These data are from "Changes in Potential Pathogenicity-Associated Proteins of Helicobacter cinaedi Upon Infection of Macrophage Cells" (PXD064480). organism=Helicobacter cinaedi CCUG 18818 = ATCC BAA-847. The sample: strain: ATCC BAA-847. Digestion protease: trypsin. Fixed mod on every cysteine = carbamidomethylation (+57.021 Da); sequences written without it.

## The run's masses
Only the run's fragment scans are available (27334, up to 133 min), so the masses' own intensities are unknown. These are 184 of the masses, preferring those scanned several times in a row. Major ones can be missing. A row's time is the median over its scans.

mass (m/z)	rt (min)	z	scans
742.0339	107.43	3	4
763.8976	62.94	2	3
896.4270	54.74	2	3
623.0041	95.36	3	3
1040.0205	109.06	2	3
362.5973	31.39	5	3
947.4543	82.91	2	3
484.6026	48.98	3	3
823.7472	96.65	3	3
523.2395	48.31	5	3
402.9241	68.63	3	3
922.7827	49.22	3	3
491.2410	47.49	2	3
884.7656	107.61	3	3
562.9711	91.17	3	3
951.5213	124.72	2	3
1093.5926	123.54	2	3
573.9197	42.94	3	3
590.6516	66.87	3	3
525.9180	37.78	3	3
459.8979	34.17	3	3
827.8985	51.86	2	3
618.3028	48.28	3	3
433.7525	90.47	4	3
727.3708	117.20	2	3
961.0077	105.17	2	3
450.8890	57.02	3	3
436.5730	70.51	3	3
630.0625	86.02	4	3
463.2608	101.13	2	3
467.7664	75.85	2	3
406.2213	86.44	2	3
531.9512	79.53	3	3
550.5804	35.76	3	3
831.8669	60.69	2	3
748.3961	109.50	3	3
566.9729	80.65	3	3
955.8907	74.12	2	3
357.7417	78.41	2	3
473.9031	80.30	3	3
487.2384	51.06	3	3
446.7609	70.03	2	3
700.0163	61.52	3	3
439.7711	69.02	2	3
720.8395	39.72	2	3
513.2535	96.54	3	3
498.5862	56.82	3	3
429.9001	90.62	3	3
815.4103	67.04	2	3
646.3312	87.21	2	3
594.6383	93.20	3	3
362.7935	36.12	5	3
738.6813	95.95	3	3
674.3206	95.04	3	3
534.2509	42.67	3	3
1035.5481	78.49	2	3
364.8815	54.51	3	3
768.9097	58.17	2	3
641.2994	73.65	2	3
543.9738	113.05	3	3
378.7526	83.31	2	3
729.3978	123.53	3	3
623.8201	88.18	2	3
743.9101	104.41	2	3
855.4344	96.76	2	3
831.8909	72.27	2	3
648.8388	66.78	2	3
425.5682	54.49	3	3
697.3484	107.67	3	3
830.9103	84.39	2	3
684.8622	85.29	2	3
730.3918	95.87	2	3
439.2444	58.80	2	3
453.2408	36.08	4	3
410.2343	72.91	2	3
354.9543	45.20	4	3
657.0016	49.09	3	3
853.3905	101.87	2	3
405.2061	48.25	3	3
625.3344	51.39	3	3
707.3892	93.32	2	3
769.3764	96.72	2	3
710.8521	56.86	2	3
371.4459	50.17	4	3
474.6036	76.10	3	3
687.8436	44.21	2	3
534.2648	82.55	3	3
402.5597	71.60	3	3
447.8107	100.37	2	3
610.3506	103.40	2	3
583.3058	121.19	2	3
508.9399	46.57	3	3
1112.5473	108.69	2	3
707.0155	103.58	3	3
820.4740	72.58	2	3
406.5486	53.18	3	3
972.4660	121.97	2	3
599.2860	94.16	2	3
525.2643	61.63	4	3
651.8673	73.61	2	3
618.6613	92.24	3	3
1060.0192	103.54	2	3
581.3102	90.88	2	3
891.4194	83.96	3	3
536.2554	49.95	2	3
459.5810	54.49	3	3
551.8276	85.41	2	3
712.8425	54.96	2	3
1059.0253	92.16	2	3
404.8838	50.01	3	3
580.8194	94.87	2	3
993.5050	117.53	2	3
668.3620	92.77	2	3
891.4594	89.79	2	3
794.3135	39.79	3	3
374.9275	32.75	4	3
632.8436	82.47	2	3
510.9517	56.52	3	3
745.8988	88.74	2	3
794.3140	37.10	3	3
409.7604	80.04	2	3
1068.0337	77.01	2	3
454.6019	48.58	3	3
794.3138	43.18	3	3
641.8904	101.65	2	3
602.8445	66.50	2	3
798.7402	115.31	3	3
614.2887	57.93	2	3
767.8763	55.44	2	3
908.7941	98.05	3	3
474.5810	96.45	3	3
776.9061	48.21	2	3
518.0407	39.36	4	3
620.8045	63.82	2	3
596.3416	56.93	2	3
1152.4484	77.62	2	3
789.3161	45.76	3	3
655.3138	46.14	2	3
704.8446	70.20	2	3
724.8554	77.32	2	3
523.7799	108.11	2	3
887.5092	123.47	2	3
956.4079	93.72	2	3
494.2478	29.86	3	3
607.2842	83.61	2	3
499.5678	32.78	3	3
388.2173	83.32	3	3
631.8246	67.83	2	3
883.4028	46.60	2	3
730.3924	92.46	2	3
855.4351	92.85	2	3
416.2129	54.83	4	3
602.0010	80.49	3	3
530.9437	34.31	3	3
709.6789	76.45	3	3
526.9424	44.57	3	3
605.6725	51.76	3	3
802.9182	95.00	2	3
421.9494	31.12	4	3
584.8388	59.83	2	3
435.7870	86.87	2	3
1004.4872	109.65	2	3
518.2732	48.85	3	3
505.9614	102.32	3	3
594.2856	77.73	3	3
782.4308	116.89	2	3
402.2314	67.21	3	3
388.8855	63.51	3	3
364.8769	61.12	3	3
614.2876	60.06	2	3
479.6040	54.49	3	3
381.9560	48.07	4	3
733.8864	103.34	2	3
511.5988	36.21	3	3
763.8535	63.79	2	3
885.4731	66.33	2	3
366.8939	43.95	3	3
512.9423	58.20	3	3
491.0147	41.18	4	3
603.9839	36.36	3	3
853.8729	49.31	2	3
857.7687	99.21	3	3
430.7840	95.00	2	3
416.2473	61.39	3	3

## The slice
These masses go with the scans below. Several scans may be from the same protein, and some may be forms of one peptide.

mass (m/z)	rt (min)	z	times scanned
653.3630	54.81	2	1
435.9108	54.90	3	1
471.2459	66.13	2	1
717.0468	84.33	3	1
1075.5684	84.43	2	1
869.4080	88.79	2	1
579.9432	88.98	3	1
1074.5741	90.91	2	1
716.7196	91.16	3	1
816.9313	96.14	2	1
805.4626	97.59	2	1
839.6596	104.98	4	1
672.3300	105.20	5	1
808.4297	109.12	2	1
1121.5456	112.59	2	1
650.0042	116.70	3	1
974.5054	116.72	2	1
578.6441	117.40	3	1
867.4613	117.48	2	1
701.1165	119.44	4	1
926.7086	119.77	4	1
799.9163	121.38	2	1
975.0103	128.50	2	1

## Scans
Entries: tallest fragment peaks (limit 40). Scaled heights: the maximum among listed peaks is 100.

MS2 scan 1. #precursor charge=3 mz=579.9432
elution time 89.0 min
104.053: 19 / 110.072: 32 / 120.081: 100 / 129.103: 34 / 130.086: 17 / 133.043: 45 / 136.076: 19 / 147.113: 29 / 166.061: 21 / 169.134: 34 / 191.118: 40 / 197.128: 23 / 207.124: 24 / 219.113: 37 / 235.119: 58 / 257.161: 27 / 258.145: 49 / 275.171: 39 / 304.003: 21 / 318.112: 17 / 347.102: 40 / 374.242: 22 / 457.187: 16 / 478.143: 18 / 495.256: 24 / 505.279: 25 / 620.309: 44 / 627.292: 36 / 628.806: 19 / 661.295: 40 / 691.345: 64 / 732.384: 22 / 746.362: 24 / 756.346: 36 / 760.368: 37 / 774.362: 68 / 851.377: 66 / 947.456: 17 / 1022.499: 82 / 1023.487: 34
Hits:
1. MSHTLGFLCADMVQK: 99%
Assigned peaks:
- imm M, 104.053
- imm H, 110.072
- imm F, 120.081
- y1-H2O, 129.103
- y1-NH3, 130.086
- imm C(cam), 133.043
- y1, 147.113
- y2-H2O, 257.161
- y2-NH3, 258.145
- y2, 275.171
- internal ADM, 318.112
- internal CAD, 347.102
- y3, 374.242
- b4, 457.187
- internal CADM, 478.143
- y4, 505.279
- y5, 620.309
- b6, 627.292
- y6, 691.345
- a7, 746.362
- b7-H2O, 756.346
- y13++, 760.368
- b7, 774.362
- y7, 851.377

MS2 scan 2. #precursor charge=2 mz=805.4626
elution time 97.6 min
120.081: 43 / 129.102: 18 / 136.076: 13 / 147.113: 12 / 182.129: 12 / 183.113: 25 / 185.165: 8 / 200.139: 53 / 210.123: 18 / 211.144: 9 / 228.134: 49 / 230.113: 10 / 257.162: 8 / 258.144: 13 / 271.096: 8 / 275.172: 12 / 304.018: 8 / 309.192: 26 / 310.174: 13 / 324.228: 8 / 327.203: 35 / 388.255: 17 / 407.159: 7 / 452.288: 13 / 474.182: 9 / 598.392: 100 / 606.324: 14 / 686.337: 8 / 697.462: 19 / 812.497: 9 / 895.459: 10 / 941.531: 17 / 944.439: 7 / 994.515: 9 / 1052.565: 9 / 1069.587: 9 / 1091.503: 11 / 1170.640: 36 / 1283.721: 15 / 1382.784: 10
Hits:
1. QVVITQEDVPLLQK: 99%
Assigned peaks:
- y1-H2O, 129.102
- y1, 147.113
- a2, 200.139
- b2-H2O, 210.123
- internal PL, 211.144
- b2, 228.134
- internal TQ, 230.113
- y2-H2O, 257.162
- y2-NH3, 258.144
- y2, 275.172
- b3-H2O, 309.192
- b3-NH3, 310.174
- internal PLL, 324.228
- b3, 327.203
- y3, 388.255
- internal PLLQ, 452.288
- internal TQED, 474.182
- y5, 598.392
- y6, 697.462
- b8-H2O, 895.459
- y8, 941.531
- b9-H2O, 994.515
- y9-NH3, 1052.565
- y9, 1069.587
- y10, 1170.640
- y11, 1283.721
- y12, 1382.784

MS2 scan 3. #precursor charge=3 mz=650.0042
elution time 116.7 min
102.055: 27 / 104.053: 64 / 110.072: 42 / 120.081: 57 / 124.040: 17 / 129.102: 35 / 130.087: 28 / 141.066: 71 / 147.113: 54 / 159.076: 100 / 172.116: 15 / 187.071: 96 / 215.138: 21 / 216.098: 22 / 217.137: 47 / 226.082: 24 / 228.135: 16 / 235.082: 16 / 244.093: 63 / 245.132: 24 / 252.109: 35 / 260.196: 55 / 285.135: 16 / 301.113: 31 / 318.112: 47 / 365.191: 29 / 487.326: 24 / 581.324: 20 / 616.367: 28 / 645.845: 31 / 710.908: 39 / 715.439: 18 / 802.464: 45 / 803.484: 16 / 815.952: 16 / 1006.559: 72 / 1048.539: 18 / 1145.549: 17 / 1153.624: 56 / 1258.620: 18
Hits:
1. GEMLLNHFGFSVENILK: 99%
Assigned peaks:
- imm E, 102.055
- imm M, 104.053
- imm H, 110.072
- imm F, 120.081
- y1-H2O, 129.102
- y1-NH3, 130.087
- y1, 147.113
- a2, 159.076
- b2, 187.071
- internal EN-CO, 216.098
- internal ML-CO, 217.137
- internal EN-H2O, 226.082
- internal LN, 228.135
- internal EN, 244.093
- internal ML, 245.132
- internal NH, 252.109
- y2, 260.196
- internal HF, 285.135
- b3, 318.112
- internal LNH, 365.191
- y4, 487.326
- y5, 616.367
- y11++, 645.845
- y6, 715.439
- y7, 802.464
- y14++, 815.952
- y9, 1006.559
- y10, 1153.624

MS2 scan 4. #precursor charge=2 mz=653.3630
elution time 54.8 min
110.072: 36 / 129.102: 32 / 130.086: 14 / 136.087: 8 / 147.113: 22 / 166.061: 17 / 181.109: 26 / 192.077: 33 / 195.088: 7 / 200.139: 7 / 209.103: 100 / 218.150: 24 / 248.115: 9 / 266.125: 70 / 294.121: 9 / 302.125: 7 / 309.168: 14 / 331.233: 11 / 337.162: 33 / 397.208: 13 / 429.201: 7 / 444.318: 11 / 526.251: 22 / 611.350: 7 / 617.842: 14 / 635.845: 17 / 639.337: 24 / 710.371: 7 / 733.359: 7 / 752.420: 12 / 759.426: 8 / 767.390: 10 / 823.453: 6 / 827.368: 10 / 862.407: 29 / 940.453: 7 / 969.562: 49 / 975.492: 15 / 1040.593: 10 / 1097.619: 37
Hits:
1. AHGAPLGEEIIAK: 99%
Assigned peaks:
- imm H, 110.072
- y1-H2O, 129.102
- y1-NH3, 130.086
- y1, 147.113
- a2, 181.109
- internal HG, 195.088
- y2-H2O, 200.139
- b2, 209.103
- y2, 218.150
- b3-H2O, 248.115
- b3, 266.125
- a4, 309.168
- y3, 331.233
- b4, 337.162
- internal PLGE, 397.208
- internal LGEE, 429.201
- y4, 444.318
- internal PLGEE, 526.251
- y12++, 617.842
- internal PLGEEI, 639.337
- b8, 733.359
- y7, 759.426
- b9, 862.407
- y9, 969.562
- b10, 975.492
- y10, 1040.593
- y11, 1097.619

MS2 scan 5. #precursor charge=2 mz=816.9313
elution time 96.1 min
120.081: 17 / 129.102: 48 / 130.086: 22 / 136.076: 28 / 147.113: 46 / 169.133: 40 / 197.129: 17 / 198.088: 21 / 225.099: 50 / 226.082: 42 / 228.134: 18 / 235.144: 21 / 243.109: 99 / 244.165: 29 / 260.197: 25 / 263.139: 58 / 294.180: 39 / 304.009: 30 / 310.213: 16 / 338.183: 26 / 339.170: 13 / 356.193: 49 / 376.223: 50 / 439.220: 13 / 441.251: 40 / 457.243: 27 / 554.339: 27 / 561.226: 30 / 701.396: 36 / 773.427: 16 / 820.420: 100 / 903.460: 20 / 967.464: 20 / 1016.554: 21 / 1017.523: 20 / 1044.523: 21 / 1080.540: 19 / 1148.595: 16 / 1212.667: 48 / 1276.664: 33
Hits:
1. QNLPVLM[Oxidation]PYNADLK selected as M+1: 99%
Assigned peaks:
- y1-H2O, 129.102
- y1-NH3, 130.086
- imm Y, 136.076
- y1, 147.113
- internal PV-CO, 169.133
- internal PV, 197.129
- b2-H2O, 225.099
- b2-NH3, 226.082
- internal NL, 228.134
- b2, 243.109
- y2, 260.197
- internal LPV, 310.213
- b3-H2O, 338.183
- b3-NH3, 339.170
- b3, 356.193
- y7, 820.420
- y8-CH4SO, 903.460
- y8, 967.464
- y9, 1080.540
- y11-CH4SO, 1212.667
- y11, 1276.664

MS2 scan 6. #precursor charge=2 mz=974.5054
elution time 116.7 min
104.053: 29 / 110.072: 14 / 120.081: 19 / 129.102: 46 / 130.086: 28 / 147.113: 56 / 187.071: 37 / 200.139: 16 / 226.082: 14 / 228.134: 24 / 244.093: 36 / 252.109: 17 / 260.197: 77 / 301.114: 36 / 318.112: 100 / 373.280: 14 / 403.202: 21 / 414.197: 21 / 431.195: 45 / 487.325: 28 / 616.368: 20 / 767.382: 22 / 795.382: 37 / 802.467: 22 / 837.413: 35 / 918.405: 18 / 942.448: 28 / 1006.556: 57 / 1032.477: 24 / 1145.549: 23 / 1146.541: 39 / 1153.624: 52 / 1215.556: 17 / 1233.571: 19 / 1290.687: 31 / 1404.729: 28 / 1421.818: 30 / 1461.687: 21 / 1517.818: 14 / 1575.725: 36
Same neutral mass as scan 3, in a different charge state and at about the same time. The peaks in common include that scan's b3, y1, y2, y4, y5, y7, y9 and y10.
Hits:
1. GEMLLNHFGFSVENILK: 99%
Assigned peaks:
- imm M, 104.053
- imm H, 110.072
- imm F, 120.081
- y1-H2O, 129.102
- y1-NH3, 130.086
- y1, 147.113
- b2, 187.071
- internal LN-CO, 200.139
- internal EN-H2O, 226.082
- internal LN, 228.134
- internal EN, 244.093
- internal NH, 252.109
- y2, 260.197
- b3, 318.112
- y3, 373.280
- a4, 403.202
- b4, 431.195
- y4, 487.325
- y5, 616.368
- a7, 767.382
- b7, 795.382
- y7, 802.467
- b8, 942.448
- y9, 1006.556
- b10, 1146.541
- y10, 1153.624
- b11-H2O, 1215.556
- b11, 1233.571
- y11, 1290.687
- y12, 1404.729
- b13, 1461.687
- y13, 1517.818
- b14, 1575.725

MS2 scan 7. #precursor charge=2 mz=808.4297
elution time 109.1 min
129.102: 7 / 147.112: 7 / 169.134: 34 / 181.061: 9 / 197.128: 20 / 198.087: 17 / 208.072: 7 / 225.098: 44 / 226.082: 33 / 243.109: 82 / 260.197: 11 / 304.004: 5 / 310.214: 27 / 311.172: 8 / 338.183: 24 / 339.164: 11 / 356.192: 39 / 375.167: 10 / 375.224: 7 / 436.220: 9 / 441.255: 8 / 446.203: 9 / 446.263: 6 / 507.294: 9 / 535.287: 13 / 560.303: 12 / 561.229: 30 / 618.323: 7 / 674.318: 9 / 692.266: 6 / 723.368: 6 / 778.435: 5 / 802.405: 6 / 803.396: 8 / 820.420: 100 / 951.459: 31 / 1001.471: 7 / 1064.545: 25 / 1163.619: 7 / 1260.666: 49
Hits:
1. QNLPVLMPYNADLK: 99%
Assigned peaks:
- y1-H2O, 129.102
- y1, 147.112
- internal PV-CO, 169.134
- internal PV, 197.128
- b2-H2O, 225.098
- b2-NH3, 226.082
- b2, 243.109
- y2, 260.197
- internal LPV, 310.214
- b3-H2O, 338.183
- b3-NH3, 339.164
- b3, 356.192
- internal PYN, 375.167
- y3, 375.224
- b4-NH3, 436.220
- internal PVLM, 441.255
- internal PYNA, 446.203
- y4, 446.263
- b5-NH3, 535.287
- y5, 560.303
- internal PYNAD, 561.229
- internal PYNADL, 674.318
- y6, 723.368
- b7-H2O, 778.435
- y7-H2O, 802.405
- y7-NH3, 803.396
- y7, 820.420
- y8, 951.459
- y9, 1064.545
- y10, 1163.619
- y11, 1260.666

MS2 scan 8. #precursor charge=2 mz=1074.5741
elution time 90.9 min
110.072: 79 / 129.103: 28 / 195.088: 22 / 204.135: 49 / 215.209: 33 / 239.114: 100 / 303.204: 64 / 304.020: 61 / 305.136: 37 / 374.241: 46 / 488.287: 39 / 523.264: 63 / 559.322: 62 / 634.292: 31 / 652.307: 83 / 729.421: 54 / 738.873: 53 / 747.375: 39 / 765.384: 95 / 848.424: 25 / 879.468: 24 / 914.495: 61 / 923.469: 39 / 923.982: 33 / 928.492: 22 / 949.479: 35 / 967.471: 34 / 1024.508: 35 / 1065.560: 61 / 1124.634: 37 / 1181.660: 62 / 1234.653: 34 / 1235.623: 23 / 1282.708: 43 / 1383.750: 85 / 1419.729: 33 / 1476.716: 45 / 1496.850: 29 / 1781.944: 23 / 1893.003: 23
Hits:
1. HTQGVEITTGPLGQGIANAVGK: 99%
Assigned peaks:
- imm H, 110.072
- y1-H2O, 129.103
- y2, 204.135
- b2, 239.114
- y3, 303.204
- y4, 374.241
- y5, 488.287
- b5, 523.264
- y6, 559.322
- b6-H2O, 634.292
- b6, 652.307
- y8, 729.421
- b15++, 738.873
- b7-H2O, 747.375
- b7, 765.384
- b8-H2O, 848.424
- y10, 914.495
- b19++, 923.469
- b9-H2O, 949.479
- b9, 967.471
- b10, 1024.508
- precursor-H2O++, 1065.560
- y12, 1124.634
- y13, 1181.660
- b12, 1234.653
- y14, 1282.708
- y15, 1383.750
- b14, 1419.729
- b15, 1476.716
- y16, 1496.850
- y19, 1781.944
- y20-NH3, 1893.003

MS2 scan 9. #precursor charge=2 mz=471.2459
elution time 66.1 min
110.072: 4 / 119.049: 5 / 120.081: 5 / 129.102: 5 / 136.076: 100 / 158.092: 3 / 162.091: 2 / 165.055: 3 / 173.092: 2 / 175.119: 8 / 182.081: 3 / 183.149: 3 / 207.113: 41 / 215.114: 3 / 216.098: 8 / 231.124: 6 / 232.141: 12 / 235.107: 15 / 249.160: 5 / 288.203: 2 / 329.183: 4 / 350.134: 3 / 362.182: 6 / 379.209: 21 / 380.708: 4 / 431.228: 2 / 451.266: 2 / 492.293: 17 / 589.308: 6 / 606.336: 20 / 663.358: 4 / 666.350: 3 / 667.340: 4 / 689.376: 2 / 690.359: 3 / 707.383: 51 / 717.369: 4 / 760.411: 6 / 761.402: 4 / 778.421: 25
Hits:
1. YATNLFGR: 99%
Assigned peaks:
- imm F, 120.081
- imm Y, 136.076
- y1-NH3, 158.092
- internal AT, 173.092
- y1, 175.119
- a2, 207.113
- y2-NH3, 215.114
- internal TN, 216.098
- y2, 232.141
- b2, 235.107
- internal TNL, 329.183
- y3-NH3, 362.182
- y3, 379.209
- y7-H2O++, 380.708
- y4, 492.293
- y5-NH3, 589.308
- y5, 606.336
- y6-H2O, 689.376
- y6-NH3, 690.359
- y6, 707.383
- y7-H2O, 760.411
- y7, 778.421

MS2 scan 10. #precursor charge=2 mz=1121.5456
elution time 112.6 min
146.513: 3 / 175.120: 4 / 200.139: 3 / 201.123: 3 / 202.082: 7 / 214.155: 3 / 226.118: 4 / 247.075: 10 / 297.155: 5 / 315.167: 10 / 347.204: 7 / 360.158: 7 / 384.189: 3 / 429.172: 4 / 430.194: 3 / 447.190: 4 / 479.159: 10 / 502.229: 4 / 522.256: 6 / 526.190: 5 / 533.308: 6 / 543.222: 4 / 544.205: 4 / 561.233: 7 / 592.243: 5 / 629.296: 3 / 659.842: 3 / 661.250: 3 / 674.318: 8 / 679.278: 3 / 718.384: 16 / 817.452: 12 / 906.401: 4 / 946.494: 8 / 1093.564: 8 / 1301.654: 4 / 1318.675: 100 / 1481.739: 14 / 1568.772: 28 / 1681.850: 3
Hits:
1. MDISNISYPQFEVGQSVATR: 99%
Assigned peaks:
- y1, 175.120
- internal IS, 201.123
- internal SN, 202.082
- internal PQ, 226.118
- b2, 247.075
- internal ISN-H2O, 297.155
- internal ISN, 315.167
- y3, 347.204
- b3, 360.158
- internal DISN, 430.194
- b4, 447.190
- internal PQFE, 502.229
- y5, 533.308
- b5-H2O, 543.222
- b5-NH3, 544.205
- b5, 561.233
- y12++, 659.842
- b6, 674.318
- y7, 718.384
- y8, 817.452
- b8-H2O, 906.401
- y9, 946.494
- y10, 1093.564
- y12-NH3, 1301.654
- y12, 1318.675
- y13, 1481.739
- y14, 1568.772
- y15, 1681.850

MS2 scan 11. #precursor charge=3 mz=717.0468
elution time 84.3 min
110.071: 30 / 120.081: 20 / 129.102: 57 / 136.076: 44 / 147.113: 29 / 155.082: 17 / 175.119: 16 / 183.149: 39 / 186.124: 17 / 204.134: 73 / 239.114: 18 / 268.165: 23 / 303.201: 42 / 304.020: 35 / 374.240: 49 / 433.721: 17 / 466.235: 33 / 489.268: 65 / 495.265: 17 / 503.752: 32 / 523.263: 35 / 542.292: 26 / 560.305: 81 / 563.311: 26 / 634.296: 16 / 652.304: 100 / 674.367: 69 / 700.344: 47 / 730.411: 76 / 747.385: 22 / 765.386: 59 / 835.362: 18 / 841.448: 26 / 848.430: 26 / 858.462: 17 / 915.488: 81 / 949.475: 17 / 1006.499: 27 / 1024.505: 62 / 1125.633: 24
Relative to scan 8, this peptide measures about 0.98 Da heavier. Recurring here: scan 8's b2, b5, b6, b7, b10, y2, y3 and y4. Moved by the same mass: scan 8's y5 to 489.268, y6 to 560.305, y8 to 730.411, y10 to 915.488, y12 to 1125.633.
Hits:
1. HTQGVEITTGPLGQGIAN[Deamidated]AVGK: 99%
Assigned peaks:
- imm H, 110.071
- y1-H2O, 129.102
- y1, 147.113
- internal GP, 155.082
- y2-H2O, 186.124
- y2, 204.134
- b2, 239.114
- internal GPL, 268.165
- y3, 303.201
- y4, 374.240
- b8++, 433.721
- y5, 489.268
- a5, 495.265
- b10-H2O++, 503.752
- b5, 523.263
- y6, 560.305
- y12++, 563.311
- b6-H2O, 634.296
- b6, 652.304
- y8, 730.411
- b7-H2O, 747.385
- b7, 765.386
- y9-NH3, 841.448
- b8-H2O, 848.430
- y9, 858.462
- y10, 915.488
- b9-H2O, 949.475
- b10-H2O, 1006.499
- b10, 1024.505
- y12, 1125.633

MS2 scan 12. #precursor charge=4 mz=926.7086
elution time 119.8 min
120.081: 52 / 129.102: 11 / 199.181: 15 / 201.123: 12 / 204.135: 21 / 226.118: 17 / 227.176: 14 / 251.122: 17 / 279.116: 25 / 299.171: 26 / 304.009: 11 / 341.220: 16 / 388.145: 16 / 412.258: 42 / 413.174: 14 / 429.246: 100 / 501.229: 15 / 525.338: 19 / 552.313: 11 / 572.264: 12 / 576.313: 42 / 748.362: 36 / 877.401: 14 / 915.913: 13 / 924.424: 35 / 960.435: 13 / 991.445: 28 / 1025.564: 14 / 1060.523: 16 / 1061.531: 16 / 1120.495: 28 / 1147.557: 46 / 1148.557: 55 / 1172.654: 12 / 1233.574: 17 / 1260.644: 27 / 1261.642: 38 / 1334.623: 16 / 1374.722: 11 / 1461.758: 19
Hits:
1. ILNAISAGVEGFIGGSADLAPSNNTTLENEGDFPQGK: 90%
Assigned peaks:
- imm F, 120.081
- y1-H2O, 129.102
- a2, 199.181
- internal IS, 201.123
- y2, 204.135
- internal PQ, 226.118
- b2, 227.176
- internal LNA, 299.171
- b3, 341.220
- b4, 412.258
- y4, 429.246
- b5, 525.338
- y5, 576.313
- y7, 748.362
- y8, 877.401
- y17-NH3++, 915.913
- y17++, 924.424
- y9, 991.445
- b11, 1025.564
- y10, 1120.495
- y11, 1233.574
- y12, 1334.623

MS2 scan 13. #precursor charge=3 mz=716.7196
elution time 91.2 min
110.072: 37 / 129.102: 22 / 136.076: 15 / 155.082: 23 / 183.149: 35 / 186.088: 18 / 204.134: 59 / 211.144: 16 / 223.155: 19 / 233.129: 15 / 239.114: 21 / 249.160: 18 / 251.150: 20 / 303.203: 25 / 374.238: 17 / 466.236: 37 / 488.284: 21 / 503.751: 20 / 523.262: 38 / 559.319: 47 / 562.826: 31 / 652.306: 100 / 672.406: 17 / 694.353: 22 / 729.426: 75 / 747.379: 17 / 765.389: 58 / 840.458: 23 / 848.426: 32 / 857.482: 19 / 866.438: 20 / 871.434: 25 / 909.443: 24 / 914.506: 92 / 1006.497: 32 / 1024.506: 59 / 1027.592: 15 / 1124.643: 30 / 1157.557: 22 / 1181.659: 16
The same neutral mass as scan 8, in a different charge state and at about the same time. The peaks in common include that scan's y3, y4, y5, y6, y8, y10, y12 and y13.
Hits:
1. HTQGVEITTGPLGQGIANAVGK: 99%
Assigned peaks:
- imm H, 110.072
- y1-H2O, 129.102
- internal GP, 155.082
- internal PL-CO, 183.149
- internal QG, 186.088
- y2, 204.134
- internal PL, 211.144
- b2, 239.114
- y3, 303.203
- y4, 374.238
- y5, 488.284
- b10-H2O++, 503.751
- b5, 523.262
- y6, 559.319
- y12++, 562.826
- b6, 652.306
- y7, 672.406
- y8, 729.426
- b7-H2O, 747.379
- b7, 765.389
- y9-NH3, 840.458
- b8-H2O, 848.426
- y9, 857.482
- b8, 866.438
- y10, 914.506
- b10-H2O, 1006.497
- b10, 1024.506
- y11, 1027.592
- y12, 1124.643
- y13, 1181.659

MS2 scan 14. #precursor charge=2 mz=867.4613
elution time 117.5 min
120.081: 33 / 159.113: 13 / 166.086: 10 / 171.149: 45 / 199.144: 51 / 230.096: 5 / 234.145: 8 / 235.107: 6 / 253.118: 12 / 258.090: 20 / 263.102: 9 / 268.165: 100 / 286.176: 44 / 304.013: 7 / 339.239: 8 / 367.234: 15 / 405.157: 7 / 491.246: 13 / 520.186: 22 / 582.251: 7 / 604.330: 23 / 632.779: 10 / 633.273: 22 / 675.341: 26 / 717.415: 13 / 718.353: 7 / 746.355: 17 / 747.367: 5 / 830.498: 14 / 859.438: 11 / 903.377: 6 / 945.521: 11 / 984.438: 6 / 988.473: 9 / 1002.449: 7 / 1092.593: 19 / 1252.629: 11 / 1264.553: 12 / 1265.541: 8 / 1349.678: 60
Hits:
1. VVSVPCFDLLLEQSK: 99%
Assigned peaks:
- imm F, 120.081
- a2, 171.149
- b2, 199.144
- internal PC-CO, 230.096
- y2, 234.145
- internal FD-CO, 235.107
- internal PC, 258.090
- internal FD, 263.102
- b3-H2O, 268.165
- b3, 286.176
- b4-H2O, 367.234
- internal PCF, 405.157
- y4, 491.246
- internal PCFD, 520.186
- y5, 604.330
- internal PCFDL, 633.273
- y11++, 675.341
- y6, 717.415
- internal PCFDLL, 746.355
- y7, 830.498
- y8, 945.521
- y9, 1092.593
- y10, 1252.629
- y11, 1349.678

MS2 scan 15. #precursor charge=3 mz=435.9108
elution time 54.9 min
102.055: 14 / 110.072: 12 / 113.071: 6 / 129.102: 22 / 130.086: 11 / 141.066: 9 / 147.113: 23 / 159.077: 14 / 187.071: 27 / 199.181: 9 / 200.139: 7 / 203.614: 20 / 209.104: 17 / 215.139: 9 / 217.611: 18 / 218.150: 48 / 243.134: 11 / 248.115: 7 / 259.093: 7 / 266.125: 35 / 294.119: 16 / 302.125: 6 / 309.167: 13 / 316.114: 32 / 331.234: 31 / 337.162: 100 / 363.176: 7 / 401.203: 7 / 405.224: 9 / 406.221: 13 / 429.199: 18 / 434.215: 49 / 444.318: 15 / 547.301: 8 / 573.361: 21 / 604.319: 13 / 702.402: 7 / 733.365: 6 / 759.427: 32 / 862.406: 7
Same neutral mass as scan 4, at another charge and at about the same time. Shared peaks include scan 4's b4, b8, b9, y1, y2, y3, y4 and y7.
Hits:
1. AHGAPLGEEIIAK: 99%
Assigned peaks:
- imm E, 102.055
- imm H, 110.072
- y1-H2O, 129.102
- y1-NH3, 130.086
- y1, 147.113
- internal GE-CO, 159.077
- internal GE, 187.071
- y2-H2O, 200.139
- b2, 209.104
- internal EI-CO, 215.139
- b5++, 217.611
- y2, 218.150
- internal EI, 243.134
- b3-H2O, 248.115
- internal EE, 259.093
- b3, 266.125
- a4, 309.167
- internal GEE, 316.114
- y3, 331.234
- b4, 337.162
- internal HGAP, 363.176
- a5, 406.221
- internal LGEE, 429.199
- b5, 434.215
- y4, 444.318
- b6, 547.301
- y5, 573.361
- b7, 604.319
- y6, 702.402
- b8, 733.365
- y7, 759.427
- b9, 862.406

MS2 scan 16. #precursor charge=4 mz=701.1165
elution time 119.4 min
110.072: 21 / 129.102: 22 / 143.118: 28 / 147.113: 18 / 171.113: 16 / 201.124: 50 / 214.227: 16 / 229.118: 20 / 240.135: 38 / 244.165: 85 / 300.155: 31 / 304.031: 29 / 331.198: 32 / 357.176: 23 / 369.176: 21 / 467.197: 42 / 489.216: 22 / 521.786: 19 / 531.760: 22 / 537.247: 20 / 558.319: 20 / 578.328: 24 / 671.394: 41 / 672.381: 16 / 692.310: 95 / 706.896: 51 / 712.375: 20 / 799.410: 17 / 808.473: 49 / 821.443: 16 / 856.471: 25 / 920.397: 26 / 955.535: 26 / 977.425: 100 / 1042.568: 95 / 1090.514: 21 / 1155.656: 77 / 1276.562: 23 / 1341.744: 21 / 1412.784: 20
Hits:
1. ANSGHPGAPMGLADIASVLSFHLNLSPK: 99%
Assigned peaks:
- imm H, 110.072
- y1-H2O, 129.102
- internal GL-CO, 143.118
- y1, 147.113
- internal GL, 171.113
- internal LS, 201.124
- internal DI, 229.118
- y2, 244.165
- internal LAD, 300.155
- y3, 331.198
- internal GLAD, 357.176
- b5, 467.197
- b11++, 489.216
- y9++, 521.786
- b12-NH3++, 537.247
- y5, 558.319
- y10++, 578.328
- b8, 692.310
- y13++, 706.896
- y7, 808.473
- y16++, 856.471
- b10, 920.397
- y8, 955.535
- b11, 977.425
- y9, 1042.568
- b12, 1090.514
- y10, 1155.656
- b14, 1276.562
- y12, 1341.744
- y13, 1412.784

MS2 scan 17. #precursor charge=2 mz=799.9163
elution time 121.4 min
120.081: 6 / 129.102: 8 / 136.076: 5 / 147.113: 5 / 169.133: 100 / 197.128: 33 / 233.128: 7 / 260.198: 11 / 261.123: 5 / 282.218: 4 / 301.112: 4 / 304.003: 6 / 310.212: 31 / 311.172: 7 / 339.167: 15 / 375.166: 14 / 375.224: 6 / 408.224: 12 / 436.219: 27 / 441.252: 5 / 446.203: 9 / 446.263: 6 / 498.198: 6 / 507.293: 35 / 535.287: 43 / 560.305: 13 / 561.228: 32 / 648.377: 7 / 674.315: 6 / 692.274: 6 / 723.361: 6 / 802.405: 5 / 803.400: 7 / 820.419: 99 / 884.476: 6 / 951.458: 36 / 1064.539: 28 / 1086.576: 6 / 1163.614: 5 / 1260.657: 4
Compared with scan 7, this peptide measures about 17.03 Da lighter. Recurring here: that scan's y4, y5, y6, y7, y8, y9, y10 and y11. Moved by the same mass: that scan's b3 to 339.167.
Hits:
1. [Gln->pyro-Glu]-QNLPVLMPYNADLK: 99%
Assigned peaks:
- y1-H2O, 129.102
- imm Y, 136.076
- y1, 147.113
- internal PV-CO, 169.133
- internal PV, 197.128
- internal PY-CO, 233.128
- y2, 260.198
- internal PY, 261.123
- internal NAD, 301.112
- internal LPV, 310.212
- a3, 311.172
- b3, 339.167
- internal PYN, 375.166
- y3, 375.224
- a4, 408.224
- b4, 436.219
- internal PVLM, 441.252
- internal PYNA, 446.203
- y4, 446.263
- a5, 507.293
- b5, 535.287
- y5, 560.305
- internal PYNAD, 561.228
- b6, 648.377
- internal PYNADL, 674.315
- y6, 723.361
- y7-H2O, 802.405
- y7-NH3, 803.400
- y7, 820.419
- y8, 951.458
- y9, 1064.539
- y10, 1163.614
- y11, 1260.657

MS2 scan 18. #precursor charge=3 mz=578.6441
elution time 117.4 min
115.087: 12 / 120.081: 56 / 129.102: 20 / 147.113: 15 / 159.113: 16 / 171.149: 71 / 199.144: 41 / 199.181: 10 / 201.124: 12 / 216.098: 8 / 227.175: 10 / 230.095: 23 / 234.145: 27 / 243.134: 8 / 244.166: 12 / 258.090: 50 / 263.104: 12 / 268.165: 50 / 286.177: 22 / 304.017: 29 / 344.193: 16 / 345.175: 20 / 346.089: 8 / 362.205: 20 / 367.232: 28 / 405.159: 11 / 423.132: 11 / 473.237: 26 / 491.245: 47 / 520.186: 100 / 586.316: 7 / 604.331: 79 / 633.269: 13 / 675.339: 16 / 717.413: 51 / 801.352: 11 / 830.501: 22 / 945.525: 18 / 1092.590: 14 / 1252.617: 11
The same neutral mass as scan 14, at another charge and at about the same time. Shared peaks include that scan's y4, y5, y6, y7, y8, y9, y10 and y11++.
Hits:
1. VVSVPCFDLLLEQSK: 99%
Assigned peaks:
- imm F, 120.081
- y1-H2O, 129.102
- y1, 147.113
- a2, 171.149
- b2, 199.144
- internal LL-CO, 199.181
- internal QS, 216.098
- internal LL, 227.175
- internal PC-CO, 230.095
- y2, 234.145
- internal LE, 243.134
- internal PC, 258.090
- internal FD, 263.104
- b3-H2O, 268.165
- b3, 286.177
- y3-H2O, 344.193
- y3-NH3, 345.175
- y3, 362.205
- b4-H2O, 367.232
- internal PCF, 405.159
- internal CFD, 423.132
- y4-H2O, 473.237
- y4, 491.245
- internal PCFD, 520.186
- y5-H2O, 586.316
- y5, 604.331
- internal PCFDL, 633.269
- y11++, 675.339
- y6, 717.413
- y7, 830.501
- y8, 945.525
- y9, 1092.590
- y10, 1252.617

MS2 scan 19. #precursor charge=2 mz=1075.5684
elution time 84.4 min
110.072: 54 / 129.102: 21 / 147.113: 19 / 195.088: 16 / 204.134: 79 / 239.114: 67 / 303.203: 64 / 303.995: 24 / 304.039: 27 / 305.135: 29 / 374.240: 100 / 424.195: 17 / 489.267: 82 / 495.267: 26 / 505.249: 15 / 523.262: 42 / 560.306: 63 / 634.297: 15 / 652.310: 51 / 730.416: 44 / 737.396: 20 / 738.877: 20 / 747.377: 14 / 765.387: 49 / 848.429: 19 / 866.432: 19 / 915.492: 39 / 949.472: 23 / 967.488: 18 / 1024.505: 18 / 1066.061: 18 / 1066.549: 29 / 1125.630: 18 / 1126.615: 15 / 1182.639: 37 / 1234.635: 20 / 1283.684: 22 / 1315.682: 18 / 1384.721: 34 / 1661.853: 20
Hits:
1. HTQGVEITTGPLGQGIAN[Deamidated]AVGK selected as M+1: 90%
Assigned peaks:
- imm H, 110.072
- y1-H2O, 129.102
- y1, 147.113
- y2, 204.134
- b2, 239.114
- y3, 303.203
- y4, 374.240
- b4, 424.195
- y5, 489.267
- a5, 495.267
- b5-H2O, 505.249
- b5, 523.262
- y6, 560.306
- b6-H2O, 634.297
- b6, 652.310
- y8, 730.416
- a7, 737.396
- b15++, 738.877
- b7-H2O, 747.377
- b7, 765.387
- b8-H2O, 848.429
- b8, 866.432
- y10, 915.492
- b9-H2O, 949.472
- b9, 967.488
- b10, 1024.505
- precursor-H2O++, 1066.061
- precursor-NH3++, 1066.549
- y12, 1125.630
- y13, 1182.639
- b12, 1234.635
- y14, 1283.684
- y15, 1384.721

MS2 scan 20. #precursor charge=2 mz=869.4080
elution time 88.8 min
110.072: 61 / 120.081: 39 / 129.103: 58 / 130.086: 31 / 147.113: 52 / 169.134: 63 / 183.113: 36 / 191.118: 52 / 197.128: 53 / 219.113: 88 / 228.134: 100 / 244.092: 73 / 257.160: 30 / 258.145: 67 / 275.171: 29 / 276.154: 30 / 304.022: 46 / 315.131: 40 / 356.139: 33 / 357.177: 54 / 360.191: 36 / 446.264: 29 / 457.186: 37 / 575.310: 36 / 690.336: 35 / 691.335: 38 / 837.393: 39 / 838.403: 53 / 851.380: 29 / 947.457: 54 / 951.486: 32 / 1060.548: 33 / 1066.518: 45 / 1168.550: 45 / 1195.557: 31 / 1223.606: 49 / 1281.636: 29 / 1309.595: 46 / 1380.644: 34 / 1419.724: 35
Same neutral mass as scan 1, in a different charge state and at about the same time. Recurring here: that scan's b4, y1, y2, y6 and y7.
Hits:
1. MSHTLGFLCADMVQK: 99%
Assigned peaks:
- imm H, 110.072
- imm F, 120.081
- y1-H2O, 129.103
- y1-NH3, 130.086
- y1, 147.113
- y2-H2O, 257.160
- y2-NH3, 258.145
- y2, 275.171
- b3, 356.139
- b4, 457.186
- y6, 691.335
- y7, 851.380
- y10, 1168.550
- y11, 1281.636

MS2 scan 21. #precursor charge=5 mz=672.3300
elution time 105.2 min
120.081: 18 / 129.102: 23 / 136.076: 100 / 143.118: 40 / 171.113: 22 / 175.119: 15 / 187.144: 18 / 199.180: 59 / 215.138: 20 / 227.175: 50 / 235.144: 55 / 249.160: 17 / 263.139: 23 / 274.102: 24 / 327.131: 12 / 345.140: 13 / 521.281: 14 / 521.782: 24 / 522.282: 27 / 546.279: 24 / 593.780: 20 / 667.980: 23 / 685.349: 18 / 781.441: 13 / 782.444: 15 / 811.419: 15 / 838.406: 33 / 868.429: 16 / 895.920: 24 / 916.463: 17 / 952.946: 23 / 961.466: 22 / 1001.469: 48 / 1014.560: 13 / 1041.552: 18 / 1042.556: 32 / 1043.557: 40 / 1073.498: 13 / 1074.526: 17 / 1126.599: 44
Hits:
1. VYYIWTHDSIGVGEDGATHQPIEQLSHFR selected as M+2: 90%
Assigned peaks:
- imm F, 120.081
- imm Y, 136.076
- y1, 175.119
- a2, 235.144
- b2, 263.139
- internal DGAT, 345.140
- b4-H2O, 521.281
- b4-H2O M+1, 522.282
- y4, 546.279
- y15++, 868.429
- y7, 916.463
- y17-NH3++, 952.946
- y17++, 961.466
- y9, 1126.599

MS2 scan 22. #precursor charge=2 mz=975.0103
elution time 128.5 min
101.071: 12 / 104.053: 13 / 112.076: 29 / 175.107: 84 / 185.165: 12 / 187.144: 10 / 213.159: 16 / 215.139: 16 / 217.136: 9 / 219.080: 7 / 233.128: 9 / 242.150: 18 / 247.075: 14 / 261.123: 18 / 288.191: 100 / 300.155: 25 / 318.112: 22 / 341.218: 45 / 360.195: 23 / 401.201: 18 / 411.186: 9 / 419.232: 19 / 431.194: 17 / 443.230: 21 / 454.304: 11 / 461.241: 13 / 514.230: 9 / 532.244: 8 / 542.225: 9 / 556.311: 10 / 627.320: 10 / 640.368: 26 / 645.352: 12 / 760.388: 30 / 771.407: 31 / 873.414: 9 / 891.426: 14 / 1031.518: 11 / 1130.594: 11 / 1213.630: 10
Hits: not identified

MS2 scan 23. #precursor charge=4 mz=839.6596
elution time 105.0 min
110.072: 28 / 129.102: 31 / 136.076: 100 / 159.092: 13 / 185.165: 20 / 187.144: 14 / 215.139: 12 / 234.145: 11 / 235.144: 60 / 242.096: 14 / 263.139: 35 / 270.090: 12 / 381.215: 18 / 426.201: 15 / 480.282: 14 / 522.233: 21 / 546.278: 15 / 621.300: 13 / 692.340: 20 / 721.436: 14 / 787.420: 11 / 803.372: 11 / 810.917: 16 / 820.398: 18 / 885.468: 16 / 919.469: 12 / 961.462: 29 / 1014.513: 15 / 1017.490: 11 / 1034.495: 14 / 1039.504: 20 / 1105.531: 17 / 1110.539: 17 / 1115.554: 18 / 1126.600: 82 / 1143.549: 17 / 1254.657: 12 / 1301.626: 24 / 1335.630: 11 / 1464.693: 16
Hits:
1. VYYIWTHDSIGVGEDGATHQPIEQLSHFR: 90%
Assigned peaks:
- imm H, 110.072
- imm Y, 136.076
- imm W, 159.092
- a2, 235.144
- b2, 263.139
- b3, 426.201
- y4, 546.278
- y6, 787.420
- y14++, 810.917
- y17++, 961.462
- y19++, 1039.504
- y9, 1126.600
- y10, 1254.657
- b11, 1335.630

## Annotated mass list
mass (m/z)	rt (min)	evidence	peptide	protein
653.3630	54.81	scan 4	AHGAPLGEEIIAK	tktA
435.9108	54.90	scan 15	AHGAPLGEEIIAK	tktA
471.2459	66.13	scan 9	YATNLFGR	tktA
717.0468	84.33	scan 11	HTQGVEITTGPLGQGIAN[Deamidated]AVGK	tktA
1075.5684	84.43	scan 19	HTQGVEITTGPLGQGIAN[Deamidated]AVGK selected as M+1	tktA
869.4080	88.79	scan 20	MSHTLGFLCADMVQK	tktA
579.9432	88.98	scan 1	MSHTLGFLCADMVQK	tktA
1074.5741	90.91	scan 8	HTQGVEITTGPLGQGIANAVGK	tktA
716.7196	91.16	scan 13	HTQGVEITTGPLGQGIANAVGK	tktA
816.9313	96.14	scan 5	QNLPVLM[Oxidation]PYNADLK selected as M+1	tktA
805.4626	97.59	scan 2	QVVITQEDVPLLQK	tktA
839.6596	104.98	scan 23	VYYIWTHDSIGVGEDGATHQPIEQLSHFR	tktA
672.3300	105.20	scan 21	VYYIWTHDSIGVGEDGATHQPIEQLSHFR selected as M+2	tktA
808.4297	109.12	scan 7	QNLPVLMPYNADLK	tktA
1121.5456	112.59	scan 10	MDISNISYPQFEVGQSVATR	tktA
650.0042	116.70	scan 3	GEMLLNHFGFSVENILK	tktA
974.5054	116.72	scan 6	GEMLLNHFGFSVENILK	tktA
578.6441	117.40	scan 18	VVSVPCFDLLLEQSK	tktA
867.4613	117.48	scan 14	VVSVPCFDLLLEQSK	tktA
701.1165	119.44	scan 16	ANSGHPGAPMGLADIASVLSFHLNLSPK	tktA
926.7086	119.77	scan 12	ILNAISAGVEGFIGGSADLAPSNNTTLENEGDFPQGK	tktA
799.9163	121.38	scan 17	[Gln->pyro-Glu]-QNLPVLMPYNADLK	tktA
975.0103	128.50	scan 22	unknown	-

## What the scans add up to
- Scans 1, 2, 3, 4, 5, 6, 7, 8, 9, 10, 11, 12, 13, 14, 15, 16, 17, 18, 19, 20, 21 and 23: 12 peptides of Transketolase (tktA, A0AAI8MN88). These scans cover residues 4-60, 115-136, 142-149, 265-277, 334-353, 359-395, 447-475, 512-525, 571-585 and 627-643 of its 651 residues.